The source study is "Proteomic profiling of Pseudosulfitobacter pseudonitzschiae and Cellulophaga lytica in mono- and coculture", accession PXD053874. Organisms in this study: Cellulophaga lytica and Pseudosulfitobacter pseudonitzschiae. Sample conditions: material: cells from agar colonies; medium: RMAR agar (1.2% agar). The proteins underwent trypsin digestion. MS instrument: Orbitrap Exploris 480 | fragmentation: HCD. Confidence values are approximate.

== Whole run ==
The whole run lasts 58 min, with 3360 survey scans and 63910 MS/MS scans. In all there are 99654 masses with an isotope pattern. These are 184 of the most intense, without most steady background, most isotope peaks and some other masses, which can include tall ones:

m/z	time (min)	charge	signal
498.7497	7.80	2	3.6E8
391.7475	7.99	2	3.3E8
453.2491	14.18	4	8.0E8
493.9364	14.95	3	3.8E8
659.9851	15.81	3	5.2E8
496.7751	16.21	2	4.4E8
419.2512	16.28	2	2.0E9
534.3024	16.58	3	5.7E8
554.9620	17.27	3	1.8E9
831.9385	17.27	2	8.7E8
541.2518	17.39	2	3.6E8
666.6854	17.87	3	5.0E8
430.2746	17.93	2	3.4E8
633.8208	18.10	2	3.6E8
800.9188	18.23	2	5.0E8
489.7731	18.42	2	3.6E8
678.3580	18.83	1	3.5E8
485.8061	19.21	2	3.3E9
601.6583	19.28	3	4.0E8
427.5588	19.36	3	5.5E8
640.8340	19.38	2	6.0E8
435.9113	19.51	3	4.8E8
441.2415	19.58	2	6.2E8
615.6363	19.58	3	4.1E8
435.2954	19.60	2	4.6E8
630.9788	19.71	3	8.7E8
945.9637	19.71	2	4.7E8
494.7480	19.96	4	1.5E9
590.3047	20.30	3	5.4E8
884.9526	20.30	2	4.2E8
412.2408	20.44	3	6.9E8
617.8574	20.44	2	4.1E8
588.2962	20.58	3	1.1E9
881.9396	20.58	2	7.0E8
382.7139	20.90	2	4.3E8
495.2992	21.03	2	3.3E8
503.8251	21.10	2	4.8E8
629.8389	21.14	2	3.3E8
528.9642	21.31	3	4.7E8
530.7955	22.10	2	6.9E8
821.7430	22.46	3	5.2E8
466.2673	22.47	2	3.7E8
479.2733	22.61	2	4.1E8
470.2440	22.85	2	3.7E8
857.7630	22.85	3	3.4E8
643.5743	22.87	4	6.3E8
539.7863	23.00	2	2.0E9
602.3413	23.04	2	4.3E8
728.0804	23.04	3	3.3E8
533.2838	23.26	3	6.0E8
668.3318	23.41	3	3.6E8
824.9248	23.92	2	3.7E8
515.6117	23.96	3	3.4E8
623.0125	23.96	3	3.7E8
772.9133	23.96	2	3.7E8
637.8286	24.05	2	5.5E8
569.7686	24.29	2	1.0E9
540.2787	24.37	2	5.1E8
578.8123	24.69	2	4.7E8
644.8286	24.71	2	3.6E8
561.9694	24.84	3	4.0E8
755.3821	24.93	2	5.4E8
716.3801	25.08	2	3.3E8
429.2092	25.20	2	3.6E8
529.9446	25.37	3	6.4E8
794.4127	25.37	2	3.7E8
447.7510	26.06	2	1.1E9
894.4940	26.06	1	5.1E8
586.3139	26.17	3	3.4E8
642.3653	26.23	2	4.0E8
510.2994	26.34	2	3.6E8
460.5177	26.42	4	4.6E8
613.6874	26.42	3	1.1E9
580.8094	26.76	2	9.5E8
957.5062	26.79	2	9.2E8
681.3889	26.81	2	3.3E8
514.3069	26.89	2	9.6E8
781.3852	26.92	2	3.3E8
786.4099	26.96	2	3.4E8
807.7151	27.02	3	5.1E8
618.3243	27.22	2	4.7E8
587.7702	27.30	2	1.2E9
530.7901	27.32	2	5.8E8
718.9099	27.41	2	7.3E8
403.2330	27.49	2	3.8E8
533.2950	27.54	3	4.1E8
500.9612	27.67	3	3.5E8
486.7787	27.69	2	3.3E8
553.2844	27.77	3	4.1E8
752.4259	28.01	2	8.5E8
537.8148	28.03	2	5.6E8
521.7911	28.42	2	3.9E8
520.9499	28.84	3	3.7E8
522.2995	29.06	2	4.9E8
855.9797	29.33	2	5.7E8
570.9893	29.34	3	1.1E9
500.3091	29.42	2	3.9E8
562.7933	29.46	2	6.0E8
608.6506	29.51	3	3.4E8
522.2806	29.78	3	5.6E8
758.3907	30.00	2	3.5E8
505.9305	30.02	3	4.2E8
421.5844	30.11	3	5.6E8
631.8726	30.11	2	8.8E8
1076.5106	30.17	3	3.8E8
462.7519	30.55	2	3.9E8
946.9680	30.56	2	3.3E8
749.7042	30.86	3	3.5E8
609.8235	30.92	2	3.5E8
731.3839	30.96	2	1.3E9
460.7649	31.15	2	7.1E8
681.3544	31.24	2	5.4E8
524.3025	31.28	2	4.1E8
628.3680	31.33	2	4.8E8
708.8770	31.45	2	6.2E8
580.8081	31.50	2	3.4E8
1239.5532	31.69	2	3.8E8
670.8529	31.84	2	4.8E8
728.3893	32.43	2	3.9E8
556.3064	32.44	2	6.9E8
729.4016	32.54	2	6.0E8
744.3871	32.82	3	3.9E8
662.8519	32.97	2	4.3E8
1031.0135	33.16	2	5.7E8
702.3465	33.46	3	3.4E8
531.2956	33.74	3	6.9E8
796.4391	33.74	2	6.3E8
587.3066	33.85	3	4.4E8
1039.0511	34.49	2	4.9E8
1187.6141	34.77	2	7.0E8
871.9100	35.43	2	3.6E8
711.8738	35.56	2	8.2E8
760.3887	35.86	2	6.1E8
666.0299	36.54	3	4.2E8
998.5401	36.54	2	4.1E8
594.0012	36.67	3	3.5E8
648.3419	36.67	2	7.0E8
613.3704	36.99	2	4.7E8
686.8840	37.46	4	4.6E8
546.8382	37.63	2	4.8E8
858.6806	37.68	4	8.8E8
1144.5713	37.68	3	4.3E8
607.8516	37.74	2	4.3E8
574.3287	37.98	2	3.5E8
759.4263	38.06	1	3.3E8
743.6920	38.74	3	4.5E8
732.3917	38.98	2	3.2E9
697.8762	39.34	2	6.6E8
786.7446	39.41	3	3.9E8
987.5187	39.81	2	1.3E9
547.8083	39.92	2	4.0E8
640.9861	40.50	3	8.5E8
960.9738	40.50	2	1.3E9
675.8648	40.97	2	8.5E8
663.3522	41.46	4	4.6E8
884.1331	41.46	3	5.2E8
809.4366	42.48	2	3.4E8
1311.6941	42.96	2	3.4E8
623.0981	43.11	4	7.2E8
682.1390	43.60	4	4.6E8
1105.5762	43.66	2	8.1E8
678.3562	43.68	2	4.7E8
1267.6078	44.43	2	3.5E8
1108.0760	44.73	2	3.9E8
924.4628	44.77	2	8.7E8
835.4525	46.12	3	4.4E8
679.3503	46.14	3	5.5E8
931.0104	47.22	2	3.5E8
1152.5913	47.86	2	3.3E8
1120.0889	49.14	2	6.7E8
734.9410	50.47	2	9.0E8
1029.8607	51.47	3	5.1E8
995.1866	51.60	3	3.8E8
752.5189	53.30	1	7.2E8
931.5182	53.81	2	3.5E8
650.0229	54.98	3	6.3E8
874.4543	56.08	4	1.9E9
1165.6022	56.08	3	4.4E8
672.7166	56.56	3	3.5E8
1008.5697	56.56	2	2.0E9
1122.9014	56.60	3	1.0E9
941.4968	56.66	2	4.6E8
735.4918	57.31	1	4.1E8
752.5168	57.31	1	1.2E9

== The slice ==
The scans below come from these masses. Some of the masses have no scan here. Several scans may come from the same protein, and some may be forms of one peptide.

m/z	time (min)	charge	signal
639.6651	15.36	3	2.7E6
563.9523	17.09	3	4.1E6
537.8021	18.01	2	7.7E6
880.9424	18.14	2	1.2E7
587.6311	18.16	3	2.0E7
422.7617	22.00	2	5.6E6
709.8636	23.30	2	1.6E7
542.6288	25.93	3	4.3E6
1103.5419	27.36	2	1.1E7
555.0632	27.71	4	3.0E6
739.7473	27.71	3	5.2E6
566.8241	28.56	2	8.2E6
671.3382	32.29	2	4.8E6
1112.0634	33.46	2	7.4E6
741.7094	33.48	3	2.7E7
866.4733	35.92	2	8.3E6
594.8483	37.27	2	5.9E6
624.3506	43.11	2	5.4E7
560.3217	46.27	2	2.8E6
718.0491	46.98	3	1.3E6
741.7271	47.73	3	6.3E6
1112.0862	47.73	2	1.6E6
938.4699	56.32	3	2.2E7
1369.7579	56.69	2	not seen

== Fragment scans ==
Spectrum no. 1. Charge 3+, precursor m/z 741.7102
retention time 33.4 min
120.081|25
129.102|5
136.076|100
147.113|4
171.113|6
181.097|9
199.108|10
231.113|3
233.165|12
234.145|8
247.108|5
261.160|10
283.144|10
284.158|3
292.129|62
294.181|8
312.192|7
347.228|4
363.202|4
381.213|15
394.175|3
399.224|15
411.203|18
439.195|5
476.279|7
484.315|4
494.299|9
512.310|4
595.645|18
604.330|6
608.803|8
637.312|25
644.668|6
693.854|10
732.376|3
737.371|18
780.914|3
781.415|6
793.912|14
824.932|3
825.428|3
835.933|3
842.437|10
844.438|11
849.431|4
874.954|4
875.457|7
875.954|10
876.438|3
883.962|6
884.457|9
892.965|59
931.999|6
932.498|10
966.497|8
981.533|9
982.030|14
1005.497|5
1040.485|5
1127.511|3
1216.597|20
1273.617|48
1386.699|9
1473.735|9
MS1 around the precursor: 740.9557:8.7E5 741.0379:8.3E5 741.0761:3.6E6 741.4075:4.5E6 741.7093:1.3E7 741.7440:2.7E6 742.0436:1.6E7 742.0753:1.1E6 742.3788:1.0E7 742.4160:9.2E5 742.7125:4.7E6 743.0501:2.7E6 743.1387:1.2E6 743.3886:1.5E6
First choice: AGYFPTLSIGPNYTHQELSK [99%]
Identified fragments:
120.08 → Imm-F
129.10 → y1-H2O+
136.08 → Imm-Y
147.11 → y1+
171.11 → int(IG)
181.10 → int(PT-H2O)
199.11 → int(PT)
234.15 → y2+
292.13 → b3+
294.18 → int(PTL-H2O)
312.19 → int(PTL)
347.23 → y3+
399.22 → int(PTLS)
411.20 → a4+
439.20 → b4+
512.31 → int(PTLSI)
604.33 → y5+
608.80 → y10++
637.31 → y11++
644.67 → y17+++
693.85 → y12++
732.38 → b7-H2O+
737.37 → y13++
793.91 → y14++
842.44 → y7+
844.44 → y15++
883.96 → y16-H2O++
884.46 → y16-NH3++
892.97 → y16++
966.50 → y17++
1005.50 → y8+
1216.60 → y10+
1273.62 → y11+
1386.70 → y12+
1473.74 → y13+

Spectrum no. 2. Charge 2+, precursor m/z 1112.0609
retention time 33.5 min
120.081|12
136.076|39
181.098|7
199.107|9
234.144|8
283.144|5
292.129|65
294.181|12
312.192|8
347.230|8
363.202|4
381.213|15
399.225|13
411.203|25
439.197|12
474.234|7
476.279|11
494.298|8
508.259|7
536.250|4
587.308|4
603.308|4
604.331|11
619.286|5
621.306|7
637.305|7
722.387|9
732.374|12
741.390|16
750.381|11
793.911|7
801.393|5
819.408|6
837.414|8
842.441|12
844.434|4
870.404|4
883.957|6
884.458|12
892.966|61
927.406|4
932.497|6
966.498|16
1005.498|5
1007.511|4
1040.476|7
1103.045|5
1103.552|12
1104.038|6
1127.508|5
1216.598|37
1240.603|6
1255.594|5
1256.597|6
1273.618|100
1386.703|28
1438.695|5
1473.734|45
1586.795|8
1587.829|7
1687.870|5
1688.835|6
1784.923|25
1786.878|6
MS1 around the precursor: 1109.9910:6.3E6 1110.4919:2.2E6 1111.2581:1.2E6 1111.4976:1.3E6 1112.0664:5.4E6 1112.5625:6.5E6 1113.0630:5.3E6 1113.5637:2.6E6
Same neutral mass as scan 1, in a different charge state and at about the same time. Shared peaks include that scan's y10+, y11+, y12+, y13+, y14++, y15++, y16++ and y17++.
First choice: AGYFPTLSIGPNYTHQELSK [99%]
Identified fragments:
120.08 → Imm-F
136.08 → Imm-Y
181.10 → int(PT-H2O)
199.11 → int(PT)
234.14 → y2+
292.13 → b3+
294.18 → int(PTL-H2O)
312.19 → int(PTL)
347.23 → y3+
399.23 → int(PTLS)
411.20 → a4+
439.20 → b4+
476.28 → y4+
508.26 → a5+
536.25 → b5+
587.31 → y5-NH3+
604.33 → y5+
619.29 → b6-H2O+
637.31 → b6+
722.39 → a7+
732.37 → b7-H2O+
741.39 → y6+
750.38 → b7+
793.91 → y14++
801.39 → b15-H2O++
819.41 → b8-H2O+
837.41 → b8+
842.44 → y7+
844.43 → y15++
883.96 → y16-H2O++
884.46 → y16-NH3++
892.97 → y16++
932.50 → b9-H2O+
966.50 → y17++
1005.50 → y8+
1007.51 → b10+
1103.05 → parent-H2O++
1103.55 → parent-NH3++
1216.60 → y10+
1255.59 → y11-H2O+
1256.60 → y11-NH3+
1273.62 → y11+
1386.70 → y12+
1473.73 → y13+
1687.87 → y15+
1784.92 → y16+

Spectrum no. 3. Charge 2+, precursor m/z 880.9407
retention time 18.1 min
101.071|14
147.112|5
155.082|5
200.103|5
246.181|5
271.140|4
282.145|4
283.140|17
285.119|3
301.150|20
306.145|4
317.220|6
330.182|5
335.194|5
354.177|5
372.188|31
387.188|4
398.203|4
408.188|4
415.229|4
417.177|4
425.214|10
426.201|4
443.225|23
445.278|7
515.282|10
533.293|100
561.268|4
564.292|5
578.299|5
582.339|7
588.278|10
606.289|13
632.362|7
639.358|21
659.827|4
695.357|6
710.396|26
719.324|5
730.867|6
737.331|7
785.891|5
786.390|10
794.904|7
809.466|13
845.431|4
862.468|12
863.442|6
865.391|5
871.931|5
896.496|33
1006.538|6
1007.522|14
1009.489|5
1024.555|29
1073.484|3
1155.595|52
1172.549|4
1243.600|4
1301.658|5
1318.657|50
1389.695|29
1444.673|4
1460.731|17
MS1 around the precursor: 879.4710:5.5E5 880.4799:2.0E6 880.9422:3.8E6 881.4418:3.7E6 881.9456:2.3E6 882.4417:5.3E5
First choice: ATQAAYMQSVAGHQAVK [99%]
Identified fragments:
101.07 → Imm-Q
147.11 → y1+
155.08 → b2-H2O+
200.10 → int(QA)
246.18 → y2+
271.14 → int(QAA)
283.14 → b3-H2O+
301.15 → b3+
306.15 → int(AAY)
317.22 → y3+
354.18 → b4-H2O+
372.19 → b4+
415.23 → a5+
425.21 → b5-H2O+
426.20 → b5-NH3+
443.23 → b5+
445.28 → y4+
578.30 → y11++
582.34 → y5+
588.28 → b6-H2O+
606.29 → b6+
639.36 → y6+
659.83 → y12++
695.36 → y13++
710.40 → y7+
719.32 → b7-H2O+
730.87 → y14++
737.33 → b7+
785.89 → y15-H2O++
786.39 → y15-NH3++
794.90 → y15++
809.47 → y8+
845.43 → y16++
865.39 → b8+
871.93 → parent-H2O++
896.50 → y9+
1006.54 → y10-H2O+
1007.52 → y10-NH3+
1024.56 → y10+
1155.60 → y11+
1318.66 → y12+
1389.70 → y13+
1444.67 → b14+
1460.73 → y14+

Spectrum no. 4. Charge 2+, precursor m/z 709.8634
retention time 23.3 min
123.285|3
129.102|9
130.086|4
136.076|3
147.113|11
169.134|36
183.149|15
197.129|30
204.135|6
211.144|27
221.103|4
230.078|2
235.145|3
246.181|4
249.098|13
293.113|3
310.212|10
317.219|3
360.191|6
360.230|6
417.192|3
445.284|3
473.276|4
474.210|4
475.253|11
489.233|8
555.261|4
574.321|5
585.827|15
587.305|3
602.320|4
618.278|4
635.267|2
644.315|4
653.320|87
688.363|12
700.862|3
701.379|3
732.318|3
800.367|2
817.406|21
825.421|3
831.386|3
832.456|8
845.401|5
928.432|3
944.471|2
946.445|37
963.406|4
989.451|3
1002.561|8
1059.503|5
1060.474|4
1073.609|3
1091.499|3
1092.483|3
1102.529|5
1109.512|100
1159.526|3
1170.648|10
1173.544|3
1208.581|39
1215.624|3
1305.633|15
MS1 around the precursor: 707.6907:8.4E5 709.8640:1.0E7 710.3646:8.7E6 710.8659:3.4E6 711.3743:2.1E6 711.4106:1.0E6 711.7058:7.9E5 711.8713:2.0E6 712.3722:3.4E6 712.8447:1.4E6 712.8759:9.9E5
First choice: IPVYEENVDNVK [99%]
Identified fragments:
129.10 → y1-H2O+
130.09 → y1-NH3+
136.08 → Imm-Y
147.11 → y1+
169.13 → int(PV-CO)
183.15 → a2+
197.13 → int(PV)
211.14 → b2+
230.08 → int(DN)
246.18 → y2+
293.11 → int(YE)
310.21 → b3+
360.19 → int(PVY)
445.28 → a4+
473.28 → b4+
475.25 → y4+
489.23 → int(PVYE)
555.26 → y9++
574.32 → y5+
602.32 → b5+
618.28 → int(PVYEE)
644.32 → y11-H2O++
653.32 → y11++
688.36 → y6+
700.86 → parent-H2O++
732.32 → int(PVYEEN)
817.41 → y7+
845.40 → b7+
928.43 → y8-H2O+
944.47 → b8+
946.45 → y8+
1059.50 → b9+
1091.50 → y9-H2O+
1092.48 → y9-NH3+
1109.51 → y9+
1173.54 → b10+
1208.58 → y10+
1305.63 → y11+

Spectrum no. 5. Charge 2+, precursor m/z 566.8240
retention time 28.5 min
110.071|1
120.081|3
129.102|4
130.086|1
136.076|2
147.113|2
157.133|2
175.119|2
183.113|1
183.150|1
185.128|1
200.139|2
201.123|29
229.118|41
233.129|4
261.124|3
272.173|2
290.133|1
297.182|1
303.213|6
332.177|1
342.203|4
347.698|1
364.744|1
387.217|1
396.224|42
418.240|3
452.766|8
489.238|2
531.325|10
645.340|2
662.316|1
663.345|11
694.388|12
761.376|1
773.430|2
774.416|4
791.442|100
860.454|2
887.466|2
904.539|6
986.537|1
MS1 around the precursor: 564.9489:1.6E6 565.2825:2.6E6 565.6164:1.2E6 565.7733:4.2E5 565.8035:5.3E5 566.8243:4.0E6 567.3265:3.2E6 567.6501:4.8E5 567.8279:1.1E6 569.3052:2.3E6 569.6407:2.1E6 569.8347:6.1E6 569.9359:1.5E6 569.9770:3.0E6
First choice: DLLPYIDRK [99%]
Identified fragments:
129.10 → y1-H2O+
130.09 → y1-NH3+
136.08 → Imm-Y
147.11 → y1+
201.12 → a2+
229.12 → b2+
233.13 → int(PY-CO)
261.12 → int(PY)
303.21 → y2+
342.20 → b3+
347.70 → y5++
387.22 → y6-H2O++
396.22 → y6++
418.24 → y3+
452.77 → y7++
489.24 → int(PYID)
531.33 → y4+
645.34 → int(PYIDR)
694.39 → y5+
773.43 → y6-H2O+
774.42 → y6-NH3+
791.44 → y6+
986.54 → b8+

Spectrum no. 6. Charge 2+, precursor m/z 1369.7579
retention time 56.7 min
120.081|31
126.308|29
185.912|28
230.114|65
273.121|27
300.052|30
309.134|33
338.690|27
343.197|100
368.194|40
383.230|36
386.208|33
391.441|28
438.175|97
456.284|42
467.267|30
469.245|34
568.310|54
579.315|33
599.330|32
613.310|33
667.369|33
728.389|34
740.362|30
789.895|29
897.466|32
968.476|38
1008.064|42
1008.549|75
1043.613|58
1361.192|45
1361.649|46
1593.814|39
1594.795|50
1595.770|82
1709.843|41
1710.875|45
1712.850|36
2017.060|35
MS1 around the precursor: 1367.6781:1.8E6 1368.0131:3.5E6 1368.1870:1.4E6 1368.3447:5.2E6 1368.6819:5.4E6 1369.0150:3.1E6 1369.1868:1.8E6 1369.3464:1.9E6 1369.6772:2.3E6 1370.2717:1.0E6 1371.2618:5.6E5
First choice: TQLISSIANTYYNLLALDAQLAITK [60%]
Identified fragments:
230.11 → b2+
343.20 → b3+
456.28 → b4+
613.31 → b6-NH3+
1043.61 → y10+

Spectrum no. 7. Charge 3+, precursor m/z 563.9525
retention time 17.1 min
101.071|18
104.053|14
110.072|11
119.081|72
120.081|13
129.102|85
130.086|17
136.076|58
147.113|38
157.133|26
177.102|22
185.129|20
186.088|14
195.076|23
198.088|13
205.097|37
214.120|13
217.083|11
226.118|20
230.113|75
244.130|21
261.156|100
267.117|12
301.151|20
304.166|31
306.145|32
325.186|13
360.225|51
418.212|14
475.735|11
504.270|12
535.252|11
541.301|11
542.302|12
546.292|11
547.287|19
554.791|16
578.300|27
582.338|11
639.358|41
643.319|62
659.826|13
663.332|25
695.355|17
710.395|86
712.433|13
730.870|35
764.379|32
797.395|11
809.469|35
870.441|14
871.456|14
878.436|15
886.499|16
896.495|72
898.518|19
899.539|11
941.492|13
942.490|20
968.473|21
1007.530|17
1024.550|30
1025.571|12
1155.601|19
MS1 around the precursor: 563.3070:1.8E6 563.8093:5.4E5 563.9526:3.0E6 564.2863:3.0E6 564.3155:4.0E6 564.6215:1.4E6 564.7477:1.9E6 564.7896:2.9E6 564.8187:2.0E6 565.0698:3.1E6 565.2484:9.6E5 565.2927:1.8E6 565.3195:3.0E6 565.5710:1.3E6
Relative to scan 3, this peptide measures about 71.03 Da lighter. Shared peaks include scan 3's y8+, y9+, y10+, y11+, y11++, y12++, y13++ and y14++. Shifted by that mass: scan 3's b3+ to 230.11 (b2+ here), b4+ to 301.15 (b3+ here), b6+ to 535.25 (b5+ here).
First choice: TQAAYMQSVAGHQAVK [99%]
Identified fragments:
101.07 → Imm-Q
104.05 → Imm-M
110.07 → Imm-H
129.10 → y1-H2O+
130.09 → y1-NH3+
136.08 → Imm-Y
147.11 → y1+
230.11 → b2+
301.15 → b3+
306.15 → int(AAY)
504.27 → y10-NH3++
535.25 → b5+
578.30 → y11++
582.34 → y5+
639.36 → y6+
659.83 → y12++
695.36 → y13++
710.40 → y7+
730.87 → y14++
809.47 → y8+
896.50 → y9+
1007.53 → y10-NH3+
1024.55 → y10+
1155.60 → y11+

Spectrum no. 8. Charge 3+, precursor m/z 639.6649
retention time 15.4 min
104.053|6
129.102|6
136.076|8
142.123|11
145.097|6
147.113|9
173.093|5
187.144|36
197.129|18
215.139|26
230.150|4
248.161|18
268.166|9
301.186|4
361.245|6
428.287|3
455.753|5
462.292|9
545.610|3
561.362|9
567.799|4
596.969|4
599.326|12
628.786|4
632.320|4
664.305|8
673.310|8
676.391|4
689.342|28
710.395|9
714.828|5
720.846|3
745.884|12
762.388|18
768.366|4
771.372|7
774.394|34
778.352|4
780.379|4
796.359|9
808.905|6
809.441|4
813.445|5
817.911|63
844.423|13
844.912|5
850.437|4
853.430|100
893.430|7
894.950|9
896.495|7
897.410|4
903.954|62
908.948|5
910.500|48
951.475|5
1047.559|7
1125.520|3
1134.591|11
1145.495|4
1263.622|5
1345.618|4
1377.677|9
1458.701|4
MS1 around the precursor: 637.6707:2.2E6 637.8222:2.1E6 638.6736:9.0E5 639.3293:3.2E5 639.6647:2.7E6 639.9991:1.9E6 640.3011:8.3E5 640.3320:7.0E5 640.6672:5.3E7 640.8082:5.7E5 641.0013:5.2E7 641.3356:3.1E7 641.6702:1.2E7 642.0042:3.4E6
Against scan 3, this peptide measures about 156.11 Da heavier. Shared peaks include that scan's y1+, y7+ and y9+. Moved by the same mass: that scan's b5+ to 599.33 (b6+ here), b6+ to 762.39 (b7+ here), b7+ to 893.43 (b8+ here).
First choice: RATQAAYMQSVAGHQAVK [90%]
Identified fragments:
104.05 → Imm-M
129.10 → y1-H2O+
136.08 → Imm-Y
147.11 → y1+
599.33 → b6+
710.40 → y7+
762.39 → b7+
893.43 → b8+
896.50 → y9+

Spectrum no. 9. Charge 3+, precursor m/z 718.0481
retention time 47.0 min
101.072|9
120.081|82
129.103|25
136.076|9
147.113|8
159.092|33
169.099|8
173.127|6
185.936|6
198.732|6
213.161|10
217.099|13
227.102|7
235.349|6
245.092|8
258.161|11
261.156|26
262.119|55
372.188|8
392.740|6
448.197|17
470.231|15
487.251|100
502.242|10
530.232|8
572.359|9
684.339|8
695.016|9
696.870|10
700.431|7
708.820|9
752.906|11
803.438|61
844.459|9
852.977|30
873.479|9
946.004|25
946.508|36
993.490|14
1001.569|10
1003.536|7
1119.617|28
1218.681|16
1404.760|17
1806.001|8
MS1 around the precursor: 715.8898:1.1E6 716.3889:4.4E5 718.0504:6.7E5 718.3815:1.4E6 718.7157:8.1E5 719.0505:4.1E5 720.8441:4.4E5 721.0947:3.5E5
First choice: FNWVTLLREPYFVPENK [99%]
Identified fragments:
120.08 → Imm-F
129.10 → y1-H2O+
136.08 → Imm-Y
147.11 → y1+
159.09 → Imm-W
227.10 → int(EP)
245.09 → b2-NH3+
261.16 → y2+
262.12 → b2+
372.19 → y3-H2O+
448.20 → b3+
470.23 → y4-NH3+
487.25 → y4+
530.23 → b4-NH3+
752.91 → y12++
803.44 → y13++
844.46 → y14-NH3++
852.98 → y14++
946.00 → y15++
946.51 → b15++
993.49 → y8+

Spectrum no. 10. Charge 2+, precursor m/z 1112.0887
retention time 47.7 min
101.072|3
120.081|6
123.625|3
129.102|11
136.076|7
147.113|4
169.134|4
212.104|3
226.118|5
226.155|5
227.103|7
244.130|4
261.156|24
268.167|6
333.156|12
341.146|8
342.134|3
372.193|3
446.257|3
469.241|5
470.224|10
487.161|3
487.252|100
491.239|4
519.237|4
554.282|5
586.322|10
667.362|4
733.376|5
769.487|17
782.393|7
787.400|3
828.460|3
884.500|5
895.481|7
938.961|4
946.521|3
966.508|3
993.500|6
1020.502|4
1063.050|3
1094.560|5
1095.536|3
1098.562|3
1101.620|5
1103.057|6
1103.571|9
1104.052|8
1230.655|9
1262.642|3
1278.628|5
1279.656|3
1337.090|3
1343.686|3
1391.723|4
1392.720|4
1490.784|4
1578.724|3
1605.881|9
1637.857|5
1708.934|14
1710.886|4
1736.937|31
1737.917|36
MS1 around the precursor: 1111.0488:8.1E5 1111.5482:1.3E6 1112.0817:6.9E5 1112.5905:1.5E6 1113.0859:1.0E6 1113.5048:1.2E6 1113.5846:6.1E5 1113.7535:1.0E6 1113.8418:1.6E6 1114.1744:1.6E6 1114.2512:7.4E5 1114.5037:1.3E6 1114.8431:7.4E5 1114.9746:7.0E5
Compared with scan 9, the neutral mass is about 71.04 Da heavier. Shared peaks include that scan's y1+, y2+, y4+ and y8+. Shifted by that mass: scan 9's b2+ to 333.16 (b3+ here), b3+ to 519.24 (b4+ here).
First choice: AFNWVTLLREPYFVPENK [99%]
Identified fragments:
120.08 → Imm-F
129.10 → y1-H2O+
136.08 → Imm-Y
147.11 → y1+
227.10 → int(EP)
244.13 → y2-NH3+
261.16 → y2+
333.16 → b3+
341.15 → int(PEN)
372.19 → y3-H2O+
469.24 → y4-H2O+
470.22 → y4-NH3+
487.25 → y4+
491.24 → a4+
519.24 → b4+
586.32 → y5+
733.38 → y6+
993.50 → y8+
1101.62 → b9+
1103.06 → parent-H2O++
1103.57 → parent-NH3++
1230.66 → b10+
1278.63 → y10+
1391.72 → y11+
1392.72 → y11+ isotope
1490.78 → b12+
1605.88 → y13+
1637.86 → b13+
1708.93 → a14+
1736.94 → b14+

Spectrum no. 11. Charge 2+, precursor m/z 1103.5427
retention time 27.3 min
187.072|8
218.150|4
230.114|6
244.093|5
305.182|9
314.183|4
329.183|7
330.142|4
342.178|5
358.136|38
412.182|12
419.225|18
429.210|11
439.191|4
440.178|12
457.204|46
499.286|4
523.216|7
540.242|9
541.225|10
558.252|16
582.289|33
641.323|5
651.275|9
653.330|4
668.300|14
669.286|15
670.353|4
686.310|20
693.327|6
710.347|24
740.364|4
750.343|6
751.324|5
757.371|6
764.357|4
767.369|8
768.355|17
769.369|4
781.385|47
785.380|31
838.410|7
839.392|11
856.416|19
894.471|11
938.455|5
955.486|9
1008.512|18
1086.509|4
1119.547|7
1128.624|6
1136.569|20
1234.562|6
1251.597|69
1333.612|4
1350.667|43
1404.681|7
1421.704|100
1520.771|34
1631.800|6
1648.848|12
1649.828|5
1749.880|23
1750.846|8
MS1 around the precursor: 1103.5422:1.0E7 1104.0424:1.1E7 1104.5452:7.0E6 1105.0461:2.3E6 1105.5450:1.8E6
First choice: DAGNVTQVAVDQNIAQYNSAK [99%]
Identified fragments:
187.07 → b2+
218.15 → y2+
230.11 → int(TQ)
244.09 → b3+
305.18 → y3+
329.18 → int(VTQ)
330.14 → a4+
342.18 → int(AGNV)
358.14 → b4+
419.23 → y4+
429.21 → a5+
439.19 → b5-H2O+
440.18 → b5-NH3+
457.20 → b5+
540.24 → b6-H2O+
541.23 → b6-NH3+
558.25 → b6+
582.29 → y5+
668.30 → b7-H2O+
669.29 → b7-NH3+
686.31 → b7+
693.33 → y6-NH3+
710.35 → y6+
764.36 → y7-NH3+
767.37 → b8-H2O+
768.36 → b8-NH3+
781.39 → y7+
785.38 → b8+
838.41 → b9-H2O+
839.39 → b9-NH3+
856.42 → b9+
894.47 → y8+
938.46 → b10-NH3+
955.49 → b10+
1008.51 → y9+
1119.55 → y10-NH3+
1136.57 → y10+
1234.56 → y11-NH3+
1251.60 → y11+
1350.67 → y12+
1404.68 → y13-NH3+
1421.70 → y13+
1520.77 → y14+
1631.80 → y15-NH3+
1749.88 → y16+

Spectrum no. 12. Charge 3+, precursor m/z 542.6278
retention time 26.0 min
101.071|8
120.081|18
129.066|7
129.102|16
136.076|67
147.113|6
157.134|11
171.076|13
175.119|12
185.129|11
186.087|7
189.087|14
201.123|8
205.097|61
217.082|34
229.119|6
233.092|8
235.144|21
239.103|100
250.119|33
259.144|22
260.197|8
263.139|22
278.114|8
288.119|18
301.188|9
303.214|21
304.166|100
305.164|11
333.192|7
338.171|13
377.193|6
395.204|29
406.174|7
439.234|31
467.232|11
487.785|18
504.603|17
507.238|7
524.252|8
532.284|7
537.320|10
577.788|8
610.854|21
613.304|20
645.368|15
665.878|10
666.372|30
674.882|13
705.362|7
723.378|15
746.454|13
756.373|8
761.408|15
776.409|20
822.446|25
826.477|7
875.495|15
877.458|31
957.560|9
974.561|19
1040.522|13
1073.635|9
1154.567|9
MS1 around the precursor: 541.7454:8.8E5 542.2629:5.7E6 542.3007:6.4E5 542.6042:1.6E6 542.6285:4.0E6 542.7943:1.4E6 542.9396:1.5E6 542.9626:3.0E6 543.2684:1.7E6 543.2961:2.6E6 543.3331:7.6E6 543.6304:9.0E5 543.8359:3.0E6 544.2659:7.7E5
First choice: NYQFVVESLDKKR [99%]
Identified fragments:
101.07 → Imm-Q
120.08 → Imm-F
136.08 → Imm-Y
175.12 → y1+
250.12 → a2+
278.11 → b2+
303.21 → y2+
406.17 → b3+
487.79 → y8++
537.32 → y9++
610.85 → y10++
665.88 → y11-H2O++
666.37 → y11-NH3++
674.88 → y11++
746.45 → y6+
875.50 → y7+
974.56 → y8+
1073.64 → y9+

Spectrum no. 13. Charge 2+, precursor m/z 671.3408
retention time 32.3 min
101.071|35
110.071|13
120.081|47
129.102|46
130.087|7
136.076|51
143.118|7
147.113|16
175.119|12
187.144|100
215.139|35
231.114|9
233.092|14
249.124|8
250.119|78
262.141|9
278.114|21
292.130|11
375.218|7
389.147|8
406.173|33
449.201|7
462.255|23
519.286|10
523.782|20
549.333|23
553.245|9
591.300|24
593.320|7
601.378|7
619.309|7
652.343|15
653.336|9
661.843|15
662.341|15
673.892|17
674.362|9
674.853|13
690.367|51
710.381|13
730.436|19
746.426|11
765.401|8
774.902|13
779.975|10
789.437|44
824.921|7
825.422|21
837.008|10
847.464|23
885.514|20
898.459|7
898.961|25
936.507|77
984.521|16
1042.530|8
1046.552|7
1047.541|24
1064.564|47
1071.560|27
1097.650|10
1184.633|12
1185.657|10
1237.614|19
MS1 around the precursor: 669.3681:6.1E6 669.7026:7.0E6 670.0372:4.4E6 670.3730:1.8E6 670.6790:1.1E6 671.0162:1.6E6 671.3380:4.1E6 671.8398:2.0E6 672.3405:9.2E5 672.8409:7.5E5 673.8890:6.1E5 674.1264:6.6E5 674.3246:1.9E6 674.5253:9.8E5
Against scan 12, this peptide measures about 284.19 Da lighter. The peaks in common include that scan's b2+ and b3+. Shifted by that mass: scan 12's y6+ to 462.26 (y4+ here), y7+ to 591.30 (y5+ here), y8+ to 690.37 (y6+ here), y9+ to 789.44 (y7+ here).
First choice: NYQFVVESLDK [99%]
Identified fragments:
101.07 → Imm-Q
120.08 → Imm-F
129.10 → y1-H2O+
130.09 → y1-NH3+
136.08 → Imm-Y
147.11 → y1+
250.12 → a2+
262.14 → y2+
278.11 → b2+
292.13 → int(YQ)
389.15 → b3-NH3+
406.17 → b3+
462.26 → y4+
523.78 → y9-H2O++
553.25 → b4+
591.30 → y5+
662.34 → parent-H2O++
690.37 → y6+
789.44 → y7+
936.51 → y8+
1046.55 → y9-H2O+
1047.54 → y9-NH3+
1064.56 → y9+

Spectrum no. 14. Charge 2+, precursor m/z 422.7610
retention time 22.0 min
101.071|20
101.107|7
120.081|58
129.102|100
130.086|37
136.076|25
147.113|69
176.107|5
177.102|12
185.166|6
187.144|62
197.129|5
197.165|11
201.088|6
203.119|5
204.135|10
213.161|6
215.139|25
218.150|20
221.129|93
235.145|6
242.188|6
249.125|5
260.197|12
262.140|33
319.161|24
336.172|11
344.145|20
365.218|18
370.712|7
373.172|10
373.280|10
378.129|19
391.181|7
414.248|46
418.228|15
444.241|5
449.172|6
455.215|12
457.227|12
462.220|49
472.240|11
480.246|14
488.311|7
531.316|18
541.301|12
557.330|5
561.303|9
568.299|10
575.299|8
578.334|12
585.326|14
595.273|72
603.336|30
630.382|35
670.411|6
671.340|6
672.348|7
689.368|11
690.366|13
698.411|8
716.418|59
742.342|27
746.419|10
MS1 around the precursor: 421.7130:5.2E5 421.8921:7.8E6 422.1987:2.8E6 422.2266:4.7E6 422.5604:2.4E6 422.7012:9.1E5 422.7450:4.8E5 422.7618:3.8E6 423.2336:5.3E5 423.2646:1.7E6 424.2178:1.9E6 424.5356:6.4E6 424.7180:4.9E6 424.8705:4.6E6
First choice: KLDDLLK [99%]
Identified fragments:
101.11 → a1+
129.10 → y1-H2O+
130.09 → y1-NH3+
147.11 → y1+
242.19 → b2+
260.20 → y2+
344.15 → int(LDD)
373.28 → y3+
414.25 → parent-NH3++
455.22 → b4-NH3+
457.23 → int(LDDL)
472.24 → b4+
488.31 → y4+
557.33 → a5+
568.30 → b5-NH3+
585.33 → b5+
603.34 → y5+
670.41 → a6+
698.41 → b6+
716.42 → y6+
Another precursor seems to contribute: TFDDFAK, charge 2, m/z 422.20; its peaks: y2+ 218.15, b2+ 249.13, y3+ 365.22, y4+ 480.25, y5+ 595.27, y6+ 742.34

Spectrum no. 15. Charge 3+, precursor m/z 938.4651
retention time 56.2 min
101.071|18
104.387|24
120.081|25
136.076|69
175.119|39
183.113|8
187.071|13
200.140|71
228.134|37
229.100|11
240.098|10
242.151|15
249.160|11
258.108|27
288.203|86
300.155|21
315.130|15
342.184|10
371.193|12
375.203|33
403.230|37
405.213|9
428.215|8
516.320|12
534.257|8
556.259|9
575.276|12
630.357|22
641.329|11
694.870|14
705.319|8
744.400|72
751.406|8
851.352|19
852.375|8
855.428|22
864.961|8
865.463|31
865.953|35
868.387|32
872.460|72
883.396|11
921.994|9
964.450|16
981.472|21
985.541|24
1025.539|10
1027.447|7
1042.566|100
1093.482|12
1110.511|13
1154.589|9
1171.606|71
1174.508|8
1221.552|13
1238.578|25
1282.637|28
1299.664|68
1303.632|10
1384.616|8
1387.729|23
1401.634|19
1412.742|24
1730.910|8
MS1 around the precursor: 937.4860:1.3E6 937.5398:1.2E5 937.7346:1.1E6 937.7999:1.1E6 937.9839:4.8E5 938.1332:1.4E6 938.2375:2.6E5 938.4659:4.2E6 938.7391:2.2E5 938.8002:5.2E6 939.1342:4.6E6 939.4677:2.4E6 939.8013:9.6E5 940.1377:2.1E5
First choice: NLFTDNYLEQYIQEGLQNNLDIR [99%]
Identified fragments:
101.07 → Imm-Q
120.08 → Imm-F
136.08 → Imm-Y
175.12 → y1+
187.07 → int(EG)
200.14 → a2+
228.13 → b2+
240.10 → int(EQ-H2O)
242.15 → int(IQ)
258.11 → int(EQ)
288.20 → y2+
300.16 → int(EGL)
315.13 → int(QEG)
371.19 → int(LEQ)
375.20 → b3+
403.23 → y3+
405.21 → int(QYI)
428.22 → int(IQEG)
516.32 → y4+
534.26 → int(YLEQ)
630.36 → y5+
641.33 → y11-H2O++
705.32 → b6+
744.40 → y6+
851.35 → b7-NH3+
855.43 → y7-NH3+
868.39 → b7+
872.46 → y7+
964.45 → b8-NH3+
981.47 → b8+
985.54 → y8+
1025.54 → y9-NH3+
1042.57 → y9+
1093.48 → b9-NH3+
1110.51 → b9+
1154.59 → y10-NH3+
1171.61 → y10+
1221.55 → b10-NH3+
1238.58 → b10+
1282.64 → y11-NH3+
1299.66 → y11+
1384.62 → b11-NH3+
1401.63 → b11+
1412.74 → y12+

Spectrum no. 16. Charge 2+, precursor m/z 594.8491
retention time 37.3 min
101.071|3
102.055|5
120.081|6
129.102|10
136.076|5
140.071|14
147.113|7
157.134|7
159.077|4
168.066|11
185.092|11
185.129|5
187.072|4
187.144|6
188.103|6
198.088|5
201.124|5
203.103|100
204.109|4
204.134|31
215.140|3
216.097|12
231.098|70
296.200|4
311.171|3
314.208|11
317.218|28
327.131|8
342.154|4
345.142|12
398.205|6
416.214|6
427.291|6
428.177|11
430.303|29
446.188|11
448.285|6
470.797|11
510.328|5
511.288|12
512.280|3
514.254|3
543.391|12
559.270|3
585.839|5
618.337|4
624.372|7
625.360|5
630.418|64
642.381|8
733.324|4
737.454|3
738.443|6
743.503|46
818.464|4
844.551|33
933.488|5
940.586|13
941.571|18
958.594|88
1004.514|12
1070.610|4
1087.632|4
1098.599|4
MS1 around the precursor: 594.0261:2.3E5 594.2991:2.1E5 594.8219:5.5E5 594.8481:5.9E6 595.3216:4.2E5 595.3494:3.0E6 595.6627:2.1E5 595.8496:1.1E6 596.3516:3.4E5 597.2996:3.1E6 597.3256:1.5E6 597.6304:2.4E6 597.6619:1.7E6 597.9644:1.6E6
First choice: TENTLSILLGK [99%]
Identified fragments:
102.06 → Imm-E
129.10 → y1-H2O+
147.11 → y1+
187.14 → int(TL-CO)
188.10 → int(NT-CO)
198.09 → int(NT-H2O)
201.12 → int(LS)
203.10 → a2+
204.13 → y2+
215.14 → int(TL)
216.10 → int(NT)
231.10 → b2+
314.21 → int(LSI)
317.22 → y3+
327.13 → b3-H2O+
345.14 → b3+
416.21 → int(NTLS)
427.29 → int(LSIL)
428.18 → b4-H2O+
430.30 → y4+
446.19 → b4+
470.80 → y9-H2O++
543.39 → y5+
559.27 → b5+
585.84 → parent-H2O++
630.42 → y6+
743.50 → y7+
844.55 → y8+
940.59 → y9-H2O+
941.57 → y9-NH3+
958.59 → y9+
1070.61 → y10-NH3+
1087.63 → y10+

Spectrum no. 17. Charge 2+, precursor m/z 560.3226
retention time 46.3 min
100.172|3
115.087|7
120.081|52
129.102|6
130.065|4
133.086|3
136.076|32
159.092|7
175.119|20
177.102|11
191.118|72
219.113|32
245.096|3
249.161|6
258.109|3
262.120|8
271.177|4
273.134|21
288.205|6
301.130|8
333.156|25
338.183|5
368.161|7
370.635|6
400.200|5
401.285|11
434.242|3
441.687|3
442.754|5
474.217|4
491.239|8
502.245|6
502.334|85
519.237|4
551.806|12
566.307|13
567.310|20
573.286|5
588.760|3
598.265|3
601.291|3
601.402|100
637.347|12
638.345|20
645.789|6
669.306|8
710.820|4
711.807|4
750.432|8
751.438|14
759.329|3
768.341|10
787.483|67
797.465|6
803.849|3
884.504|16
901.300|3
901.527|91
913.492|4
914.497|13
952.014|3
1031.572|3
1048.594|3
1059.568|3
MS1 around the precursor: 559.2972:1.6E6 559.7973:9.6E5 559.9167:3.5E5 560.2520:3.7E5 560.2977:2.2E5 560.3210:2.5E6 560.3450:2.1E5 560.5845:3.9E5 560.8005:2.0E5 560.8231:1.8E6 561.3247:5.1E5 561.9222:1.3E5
First choice: AFNWVTLLR [99%]
Identified fragments:
120.08 → Imm-F
159.09 → Imm-W
175.12 → y1+
191.12 → a2+
219.11 → b2+
262.12 → int(FN)
271.18 → y2-NH3+
273.13 → int(NW-CO)
288.21 → y2+
301.13 → int(NW)
333.16 → b3+
400.20 → int(NWV)
401.29 → y3+
442.75 → y7-NH3++
491.24 → a4+
502.33 → y4+
519.24 → b4+
551.81 → parent-NH3++
601.40 → y5+
787.48 → y6+
884.50 → y7-NH3+
901.53 → y7+
1031.57 → y8-NH3+
1048.59 → y8+
Another precursor seems to contribute: GFYLAPFFR, charge 2, m/z 559.30; its peaks: b3+ 368.16, y4+ 566.31, y5+ 637.35, y6+ 750.43, y7+ 913.49

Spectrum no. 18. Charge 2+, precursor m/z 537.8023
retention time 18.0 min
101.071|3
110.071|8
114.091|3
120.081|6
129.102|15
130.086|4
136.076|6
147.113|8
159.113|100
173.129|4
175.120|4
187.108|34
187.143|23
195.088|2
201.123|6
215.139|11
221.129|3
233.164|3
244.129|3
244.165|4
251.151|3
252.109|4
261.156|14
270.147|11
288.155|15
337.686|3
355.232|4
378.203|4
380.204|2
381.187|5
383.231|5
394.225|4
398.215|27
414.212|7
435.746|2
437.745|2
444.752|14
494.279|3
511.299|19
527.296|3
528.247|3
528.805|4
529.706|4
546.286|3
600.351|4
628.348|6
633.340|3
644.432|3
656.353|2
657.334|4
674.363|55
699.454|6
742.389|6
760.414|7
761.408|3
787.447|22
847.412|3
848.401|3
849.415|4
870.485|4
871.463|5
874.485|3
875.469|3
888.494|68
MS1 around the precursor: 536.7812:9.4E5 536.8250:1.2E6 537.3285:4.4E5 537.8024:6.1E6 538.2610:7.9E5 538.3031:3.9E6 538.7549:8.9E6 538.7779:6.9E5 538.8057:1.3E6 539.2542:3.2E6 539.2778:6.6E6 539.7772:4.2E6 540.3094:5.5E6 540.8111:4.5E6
First choice: SVTLYLHNK [99%]
Identified fragments:
110.07 → Imm-H
129.10 → y1-H2O+
130.09 → y1-NH3+
136.08 → Imm-Y
147.11 → y1+
159.11 → a2+
173.13 → int(VT-CO)
187.11 → b2+
187.14 → int(TL-CO)
201.12 → int(VT)
215.14 → int(TL)
244.13 → y2-NH3+
251.15 → int(LH)
252.11 → int(HN)
261.16 → y2+
270.15 → b3-H2O+
288.16 → b3+
337.69 → y5++
378.20 → int(TLY)
380.20 → y3-H2O+
381.19 → y3-NH3+
383.23 → b4-H2O+
394.23 → y6++
398.22 → y3+
414.21 → int(YLH)
435.75 → y7-H2O++
444.75 → y7++
511.30 → y4+
527.30 → int(LYLH)
657.33 → y5-NH3+
674.36 → y5+
787.45 → y6+
870.49 → y7-H2O+
871.46 → y7-NH3+
888.49 → y7+

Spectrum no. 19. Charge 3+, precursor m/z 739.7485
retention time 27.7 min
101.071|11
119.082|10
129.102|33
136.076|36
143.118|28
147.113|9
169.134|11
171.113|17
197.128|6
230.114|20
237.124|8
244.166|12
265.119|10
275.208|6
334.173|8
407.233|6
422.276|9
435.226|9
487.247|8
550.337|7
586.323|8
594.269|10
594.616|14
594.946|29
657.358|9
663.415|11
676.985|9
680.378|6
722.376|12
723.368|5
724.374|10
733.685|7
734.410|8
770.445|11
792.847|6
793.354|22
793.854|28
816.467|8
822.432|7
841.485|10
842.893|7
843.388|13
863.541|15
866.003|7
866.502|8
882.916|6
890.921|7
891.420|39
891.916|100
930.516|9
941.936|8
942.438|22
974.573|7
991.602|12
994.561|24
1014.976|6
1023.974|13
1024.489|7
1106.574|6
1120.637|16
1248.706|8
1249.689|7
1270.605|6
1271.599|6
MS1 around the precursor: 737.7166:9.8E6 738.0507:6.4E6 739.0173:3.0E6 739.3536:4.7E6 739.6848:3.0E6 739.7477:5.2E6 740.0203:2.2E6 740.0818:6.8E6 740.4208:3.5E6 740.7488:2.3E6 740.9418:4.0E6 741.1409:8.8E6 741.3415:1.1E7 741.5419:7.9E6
First choice: TQKEVALAQQEQSLLQFKK [99%]
Identified fragments:
101.07 → Imm-Q
129.10 → y1-H2O+
147.11 → y1+
230.11 → b2+
275.21 → y2+
422.28 → y3+
487.25 → b4+
550.34 → y4+
586.32 → b5+
657.36 → b6+
663.42 → y5+
680.38 → y11-NH3++
770.45 → b7+
816.47 → y14++
841.49 → b8+
863.54 → y7+
866.00 → y15++
866.50 → y15++ isotope
930.52 → y16++
974.57 → y8-NH3+
991.60 → y8+
994.56 → y17++
1120.64 → y9+
1248.71 → y10+

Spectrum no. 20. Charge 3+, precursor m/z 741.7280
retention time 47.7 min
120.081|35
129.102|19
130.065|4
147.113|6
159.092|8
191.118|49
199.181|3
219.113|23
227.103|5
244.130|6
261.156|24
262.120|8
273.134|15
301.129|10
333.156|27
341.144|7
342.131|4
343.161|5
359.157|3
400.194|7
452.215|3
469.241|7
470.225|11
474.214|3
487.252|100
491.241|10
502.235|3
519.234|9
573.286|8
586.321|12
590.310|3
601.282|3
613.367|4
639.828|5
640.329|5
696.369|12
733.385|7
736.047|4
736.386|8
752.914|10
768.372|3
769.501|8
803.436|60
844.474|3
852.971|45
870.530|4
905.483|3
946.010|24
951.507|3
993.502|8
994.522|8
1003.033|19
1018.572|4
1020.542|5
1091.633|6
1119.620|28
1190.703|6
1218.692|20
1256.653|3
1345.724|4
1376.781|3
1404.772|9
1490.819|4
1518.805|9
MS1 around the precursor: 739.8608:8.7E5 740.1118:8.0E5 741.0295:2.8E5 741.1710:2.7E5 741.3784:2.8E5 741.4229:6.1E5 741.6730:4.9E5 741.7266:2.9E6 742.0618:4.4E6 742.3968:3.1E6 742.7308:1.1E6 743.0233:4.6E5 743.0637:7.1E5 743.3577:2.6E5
Same neutral mass as scan 10, in a different charge state and at about the same time. Recurring here: scan 10's b3+, b4+, y1+, y2+, y4+, y5+, y6+ and y8+.
First choice: AFNWVTLLREPYFVPENK [99%]
Identified fragments:
120.08 → Imm-F
129.10 → y1-H2O+
147.11 → y1+
159.09 → Imm-W
191.12 → a2+
219.11 → b2+
227.10 → int(EP)
244.13 → y4++
261.16 → y2+
262.12 → int(FN)
273.13 → int(NW-CO)
301.13 → int(NW)
333.16 → b3+
341.14 → int(PEN)
469.24 → y4-H2O+
470.23 → y4-NH3+
487.25 → y4+
491.24 → a4+
519.23 → b4+
586.32 → y5+
601.28 → b5-NH3+
639.83 → y10++
640.33 → y10++ isotope
696.37 → y11++
733.39 → y6+
736.05 → parent-NH3+++
736.39 → parent-NH3+++ isotope
752.91 → y12++
803.44 → y13++
852.97 → y14++
946.01 → y15++
993.50 → y8+
994.52 → y16-NH3++
1003.03 → y16++

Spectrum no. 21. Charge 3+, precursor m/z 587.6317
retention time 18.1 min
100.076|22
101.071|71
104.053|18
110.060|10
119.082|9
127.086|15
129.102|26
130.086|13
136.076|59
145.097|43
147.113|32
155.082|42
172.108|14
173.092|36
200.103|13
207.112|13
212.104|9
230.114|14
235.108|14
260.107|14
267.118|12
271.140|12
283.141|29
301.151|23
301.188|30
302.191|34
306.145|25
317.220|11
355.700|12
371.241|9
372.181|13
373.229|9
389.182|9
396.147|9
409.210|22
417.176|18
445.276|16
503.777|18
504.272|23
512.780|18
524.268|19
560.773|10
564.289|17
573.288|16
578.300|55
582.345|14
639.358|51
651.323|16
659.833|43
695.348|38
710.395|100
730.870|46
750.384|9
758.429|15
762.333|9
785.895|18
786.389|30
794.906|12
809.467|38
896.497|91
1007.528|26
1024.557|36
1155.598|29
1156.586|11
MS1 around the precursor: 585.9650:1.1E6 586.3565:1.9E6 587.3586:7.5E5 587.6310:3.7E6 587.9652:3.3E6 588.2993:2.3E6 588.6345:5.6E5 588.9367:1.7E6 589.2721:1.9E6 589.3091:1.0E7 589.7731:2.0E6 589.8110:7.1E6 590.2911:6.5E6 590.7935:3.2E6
The same neutral mass as scan 3, in a different charge state and at about the same time. Recurring here: that scan's y9+, y10+, y11+, y11++, y12++, y13++, y14++ and y15++.
First choice: ATQAAYMQSVAGHQAVK [99%]
Identified fragments:
101.07 → Imm-Q
104.05 → Imm-M
129.10 → y1-H2O+
130.09 → y1-NH3+
136.08 → Imm-Y
145.10 → a2+
147.11 → y1+
155.08 → b2-H2O+
172.11 → int(QA-CO)
173.09 → b2+
200.10 → int(QA)
207.11 → int(AY-CO)
212.10 → int(TQ-H2O)
230.11 → int(TQ)
235.11 → int(AY)
260.11 → int(MQ)
271.14 → int(QAA)
283.14 → b3-H2O+
301.15 → b3+
306.15 → int(AAY)
317.22 → y3+
355.70 → y7++
445.28 → y4+
503.78 → y10-H2O++
504.27 → y10-NH3++
512.78 → y10++
578.30 → y11++
639.36 → y6+
651.32 → y12-NH3++
659.83 → y12++
695.35 → y13++
710.40 → y7+
730.87 → y14++
785.90 → y15-H2O++
786.39 → y15-NH3++
794.91 → y15++
809.47 → y8+
896.50 → y9+
1007.53 → y10-NH3+
1024.56 → y10+
1155.60 → y11+

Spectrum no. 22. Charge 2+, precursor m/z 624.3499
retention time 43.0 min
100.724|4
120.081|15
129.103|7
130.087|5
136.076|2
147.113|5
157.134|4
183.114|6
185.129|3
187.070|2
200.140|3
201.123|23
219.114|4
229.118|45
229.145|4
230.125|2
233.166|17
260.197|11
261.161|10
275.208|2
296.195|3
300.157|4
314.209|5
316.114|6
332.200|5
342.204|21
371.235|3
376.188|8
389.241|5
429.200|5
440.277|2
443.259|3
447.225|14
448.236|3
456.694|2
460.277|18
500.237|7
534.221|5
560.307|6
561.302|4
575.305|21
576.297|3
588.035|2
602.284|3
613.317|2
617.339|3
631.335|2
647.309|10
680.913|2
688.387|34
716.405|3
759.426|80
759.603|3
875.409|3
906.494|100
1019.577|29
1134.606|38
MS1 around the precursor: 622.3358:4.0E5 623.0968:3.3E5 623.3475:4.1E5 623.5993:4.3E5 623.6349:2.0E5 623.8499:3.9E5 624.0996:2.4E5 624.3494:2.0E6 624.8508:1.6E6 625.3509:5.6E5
First choice: IDIFALDAELK [99%]
Identified fragments:
120.08 → Imm-F
129.10 → y1-H2O+
130.09 → y1-NH3+
147.11 → y1+
157.13 → int(AL-CO)
185.13 → int(AL)
187.07 → int(DA)
201.12 → a2+
219.11 → int(FA)
229.12 → b2+
230.13 → b2+ isotope
233.17 → int(IF-CO)
260.20 → y2+
261.16 → int(IF)
300.16 → int(ALD)
314.21 → a3+
316.11 → int(DAE)
332.20 → int(IFA)
342.20 → b3+
376.19 → int(DIF)
389.24 → y3+
429.20 → int(LDAE)
447.23 → int(DIFA)
460.28 → y4+
560.31 → b5+
575.31 → y5+
688.39 → y6+
759.43 → y7+
906.49 → y8+
1019.58 → y9+
1134.61 → y10+

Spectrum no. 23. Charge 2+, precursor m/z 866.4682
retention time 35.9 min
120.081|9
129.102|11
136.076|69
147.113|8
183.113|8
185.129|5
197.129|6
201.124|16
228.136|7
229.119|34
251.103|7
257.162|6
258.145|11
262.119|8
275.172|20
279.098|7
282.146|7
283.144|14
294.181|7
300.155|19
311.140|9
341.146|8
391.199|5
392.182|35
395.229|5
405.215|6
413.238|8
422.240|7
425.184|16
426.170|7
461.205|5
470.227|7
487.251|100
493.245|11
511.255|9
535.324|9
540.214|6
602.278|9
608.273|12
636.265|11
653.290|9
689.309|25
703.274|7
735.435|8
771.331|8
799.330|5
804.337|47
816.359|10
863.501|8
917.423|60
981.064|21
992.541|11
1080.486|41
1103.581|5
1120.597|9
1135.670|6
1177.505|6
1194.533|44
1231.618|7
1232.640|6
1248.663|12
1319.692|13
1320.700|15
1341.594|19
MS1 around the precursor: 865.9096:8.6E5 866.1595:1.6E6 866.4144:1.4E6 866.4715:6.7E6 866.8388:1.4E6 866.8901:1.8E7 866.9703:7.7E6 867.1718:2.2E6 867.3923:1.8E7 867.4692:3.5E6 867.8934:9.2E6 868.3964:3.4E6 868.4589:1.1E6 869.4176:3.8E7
First choice: EVALAQQEQSLLQFK [99%]
Identified fragments:
120.08 → Imm-F
129.10 → y1-H2O+
147.11 → y1+
201.12 → a2+
229.12 → b2+
282.15 → b3-H2O+
294.18 → y2+
300.16 → b3+
395.23 → b4-H2O+
405.22 → y3-NH3+
413.24 → b4+
422.24 → y3+
535.32 → y4+
735.44 → y6+
863.50 → y7+
992.54 → y8+
1103.58 → y9-NH3+
1120.60 → y9+
1248.66 → y10+
1319.69 → y11+
1320.70 → y11+ isotope
Another precursor seems to contribute: IDYFNYLDSDPDQK, charge 2, m/z 866.89; its peaks: y2+ 275.17, b3+ 392.18, y4+ 487.25, y5+ 602.28, b5+ 653.29, y6+ 689.31, y7+ 804.34, b6+ 816.36, y8+ 917.42, y9+ 1080.49, y10+ 1194.53, y11+ 1341.59

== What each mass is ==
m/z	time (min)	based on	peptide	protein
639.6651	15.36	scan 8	RATQAAYMQSVAGHQAVK	RND efflux system, outer membrane lipoprotein, NodT family (F0RGW2)
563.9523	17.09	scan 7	TQAAYMQSVAGHQAVK	RND efflux system, outer membrane lipoprotein, NodT family (F0RGW2)
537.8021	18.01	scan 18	SVTLYLHNK	Gliding motility-associated protein GldE (F0RE92)
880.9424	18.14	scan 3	ATQAAYMQSVAGHQAVK	RND efflux system, outer membrane lipoprotein, NodT family (F0RGW2)
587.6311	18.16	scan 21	ATQAAYMQSVAGHQAVK	RND efflux system, outer membrane lipoprotein, NodT family (F0RGW2)
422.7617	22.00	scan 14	KLDDLLK	Gliding motility-associated protein GldE (F0RE92)
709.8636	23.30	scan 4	IPVYEENVDNVK	Gliding motility-associated protein GldE (F0RE92)
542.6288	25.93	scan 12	NYQFVVESLDKKR	Gliding motility-associated protein GldE (F0RE92)
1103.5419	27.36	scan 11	DAGNVTQVAVDQNIAQYNSAK	RND efflux system, outer membrane lipoprotein, NodT family (F0RGW2)
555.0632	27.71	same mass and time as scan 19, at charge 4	TQKEVALAQQEQSLLQFKK	RND efflux system, outer membrane lipoprotein, NodT family (F0RGW2)
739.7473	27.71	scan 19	TQKEVALAQQEQSLLQFKK	RND efflux system, outer membrane lipoprotein, NodT family (F0RGW2)
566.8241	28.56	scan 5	DLLPYIDRK	Gliding motility-associated protein GldE (F0RE92)
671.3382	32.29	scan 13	NYQFVVESLDK	Gliding motility-associated protein GldE (F0RE92)
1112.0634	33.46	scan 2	AGYFPTLSIGPNYTHQELSK	RND efflux system, outer membrane lipoprotein, NodT family (F0RGW2)
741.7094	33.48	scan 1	AGYFPTLSIGPNYTHQELSK	RND efflux system, outer membrane lipoprotein, NodT family (F0RGW2)
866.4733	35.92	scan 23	EVALAQQEQSLLQFK	RND efflux system, outer membrane lipoprotein, NodT family (F0RGW2)
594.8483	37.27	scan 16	TENTLSILLGK	RND efflux system, outer membrane lipoprotein, NodT family (F0RGW2)
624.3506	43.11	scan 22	IDIFALDAELK	Gliding motility-associated protein GldE (F0RE92)
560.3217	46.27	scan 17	AFNWVTLLR	Gliding motility-associated protein GldE (F0RE92)
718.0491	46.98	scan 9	FNWVTLLREPYFVPENK	Gliding motility-associated protein GldE (F0RE92)
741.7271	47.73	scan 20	AFNWVTLLREPYFVPENK	Gliding motility-associated protein GldE (F0RE92)
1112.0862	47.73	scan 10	AFNWVTLLREPYFVPENK	Gliding motility-associated protein GldE (F0RE92)
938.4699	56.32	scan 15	NLFTDNYLEQYIQEGLQNNLDIR	RND efflux system, outer membrane lipoprotein, NodT family (F0RGW2)
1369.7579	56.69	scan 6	TQLISSIANTYYNLLALDAQLAITK (uncertain)	RND efflux system, outer membrane lipoprotein, NodT family (F0RGW2), if the peptide is right

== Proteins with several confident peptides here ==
- Scans 1, 2, 3, 7, 8, 11, 15, 16, 19, 21 and 23: 9 peptides of RND efflux system, outer membrane lipoprotein, NodT family (Celly_2347, F0RGW2). These scans cover residues 63-85, 103-122, 159-176, 219-239, 252-262 and 363-381 of its 472 residues. Scan 6 may belong here too.
- Scans 4, 5, 9, 10, 12, 13, 14, 17, 18, 20 and 22: 10 peptides of Gliding motility-associated protein GldE (Celly_1025, F0RE92). These scans cover residues 171-179, 231-241, 257-268, 275-308 and 419-431 of its 443 residues.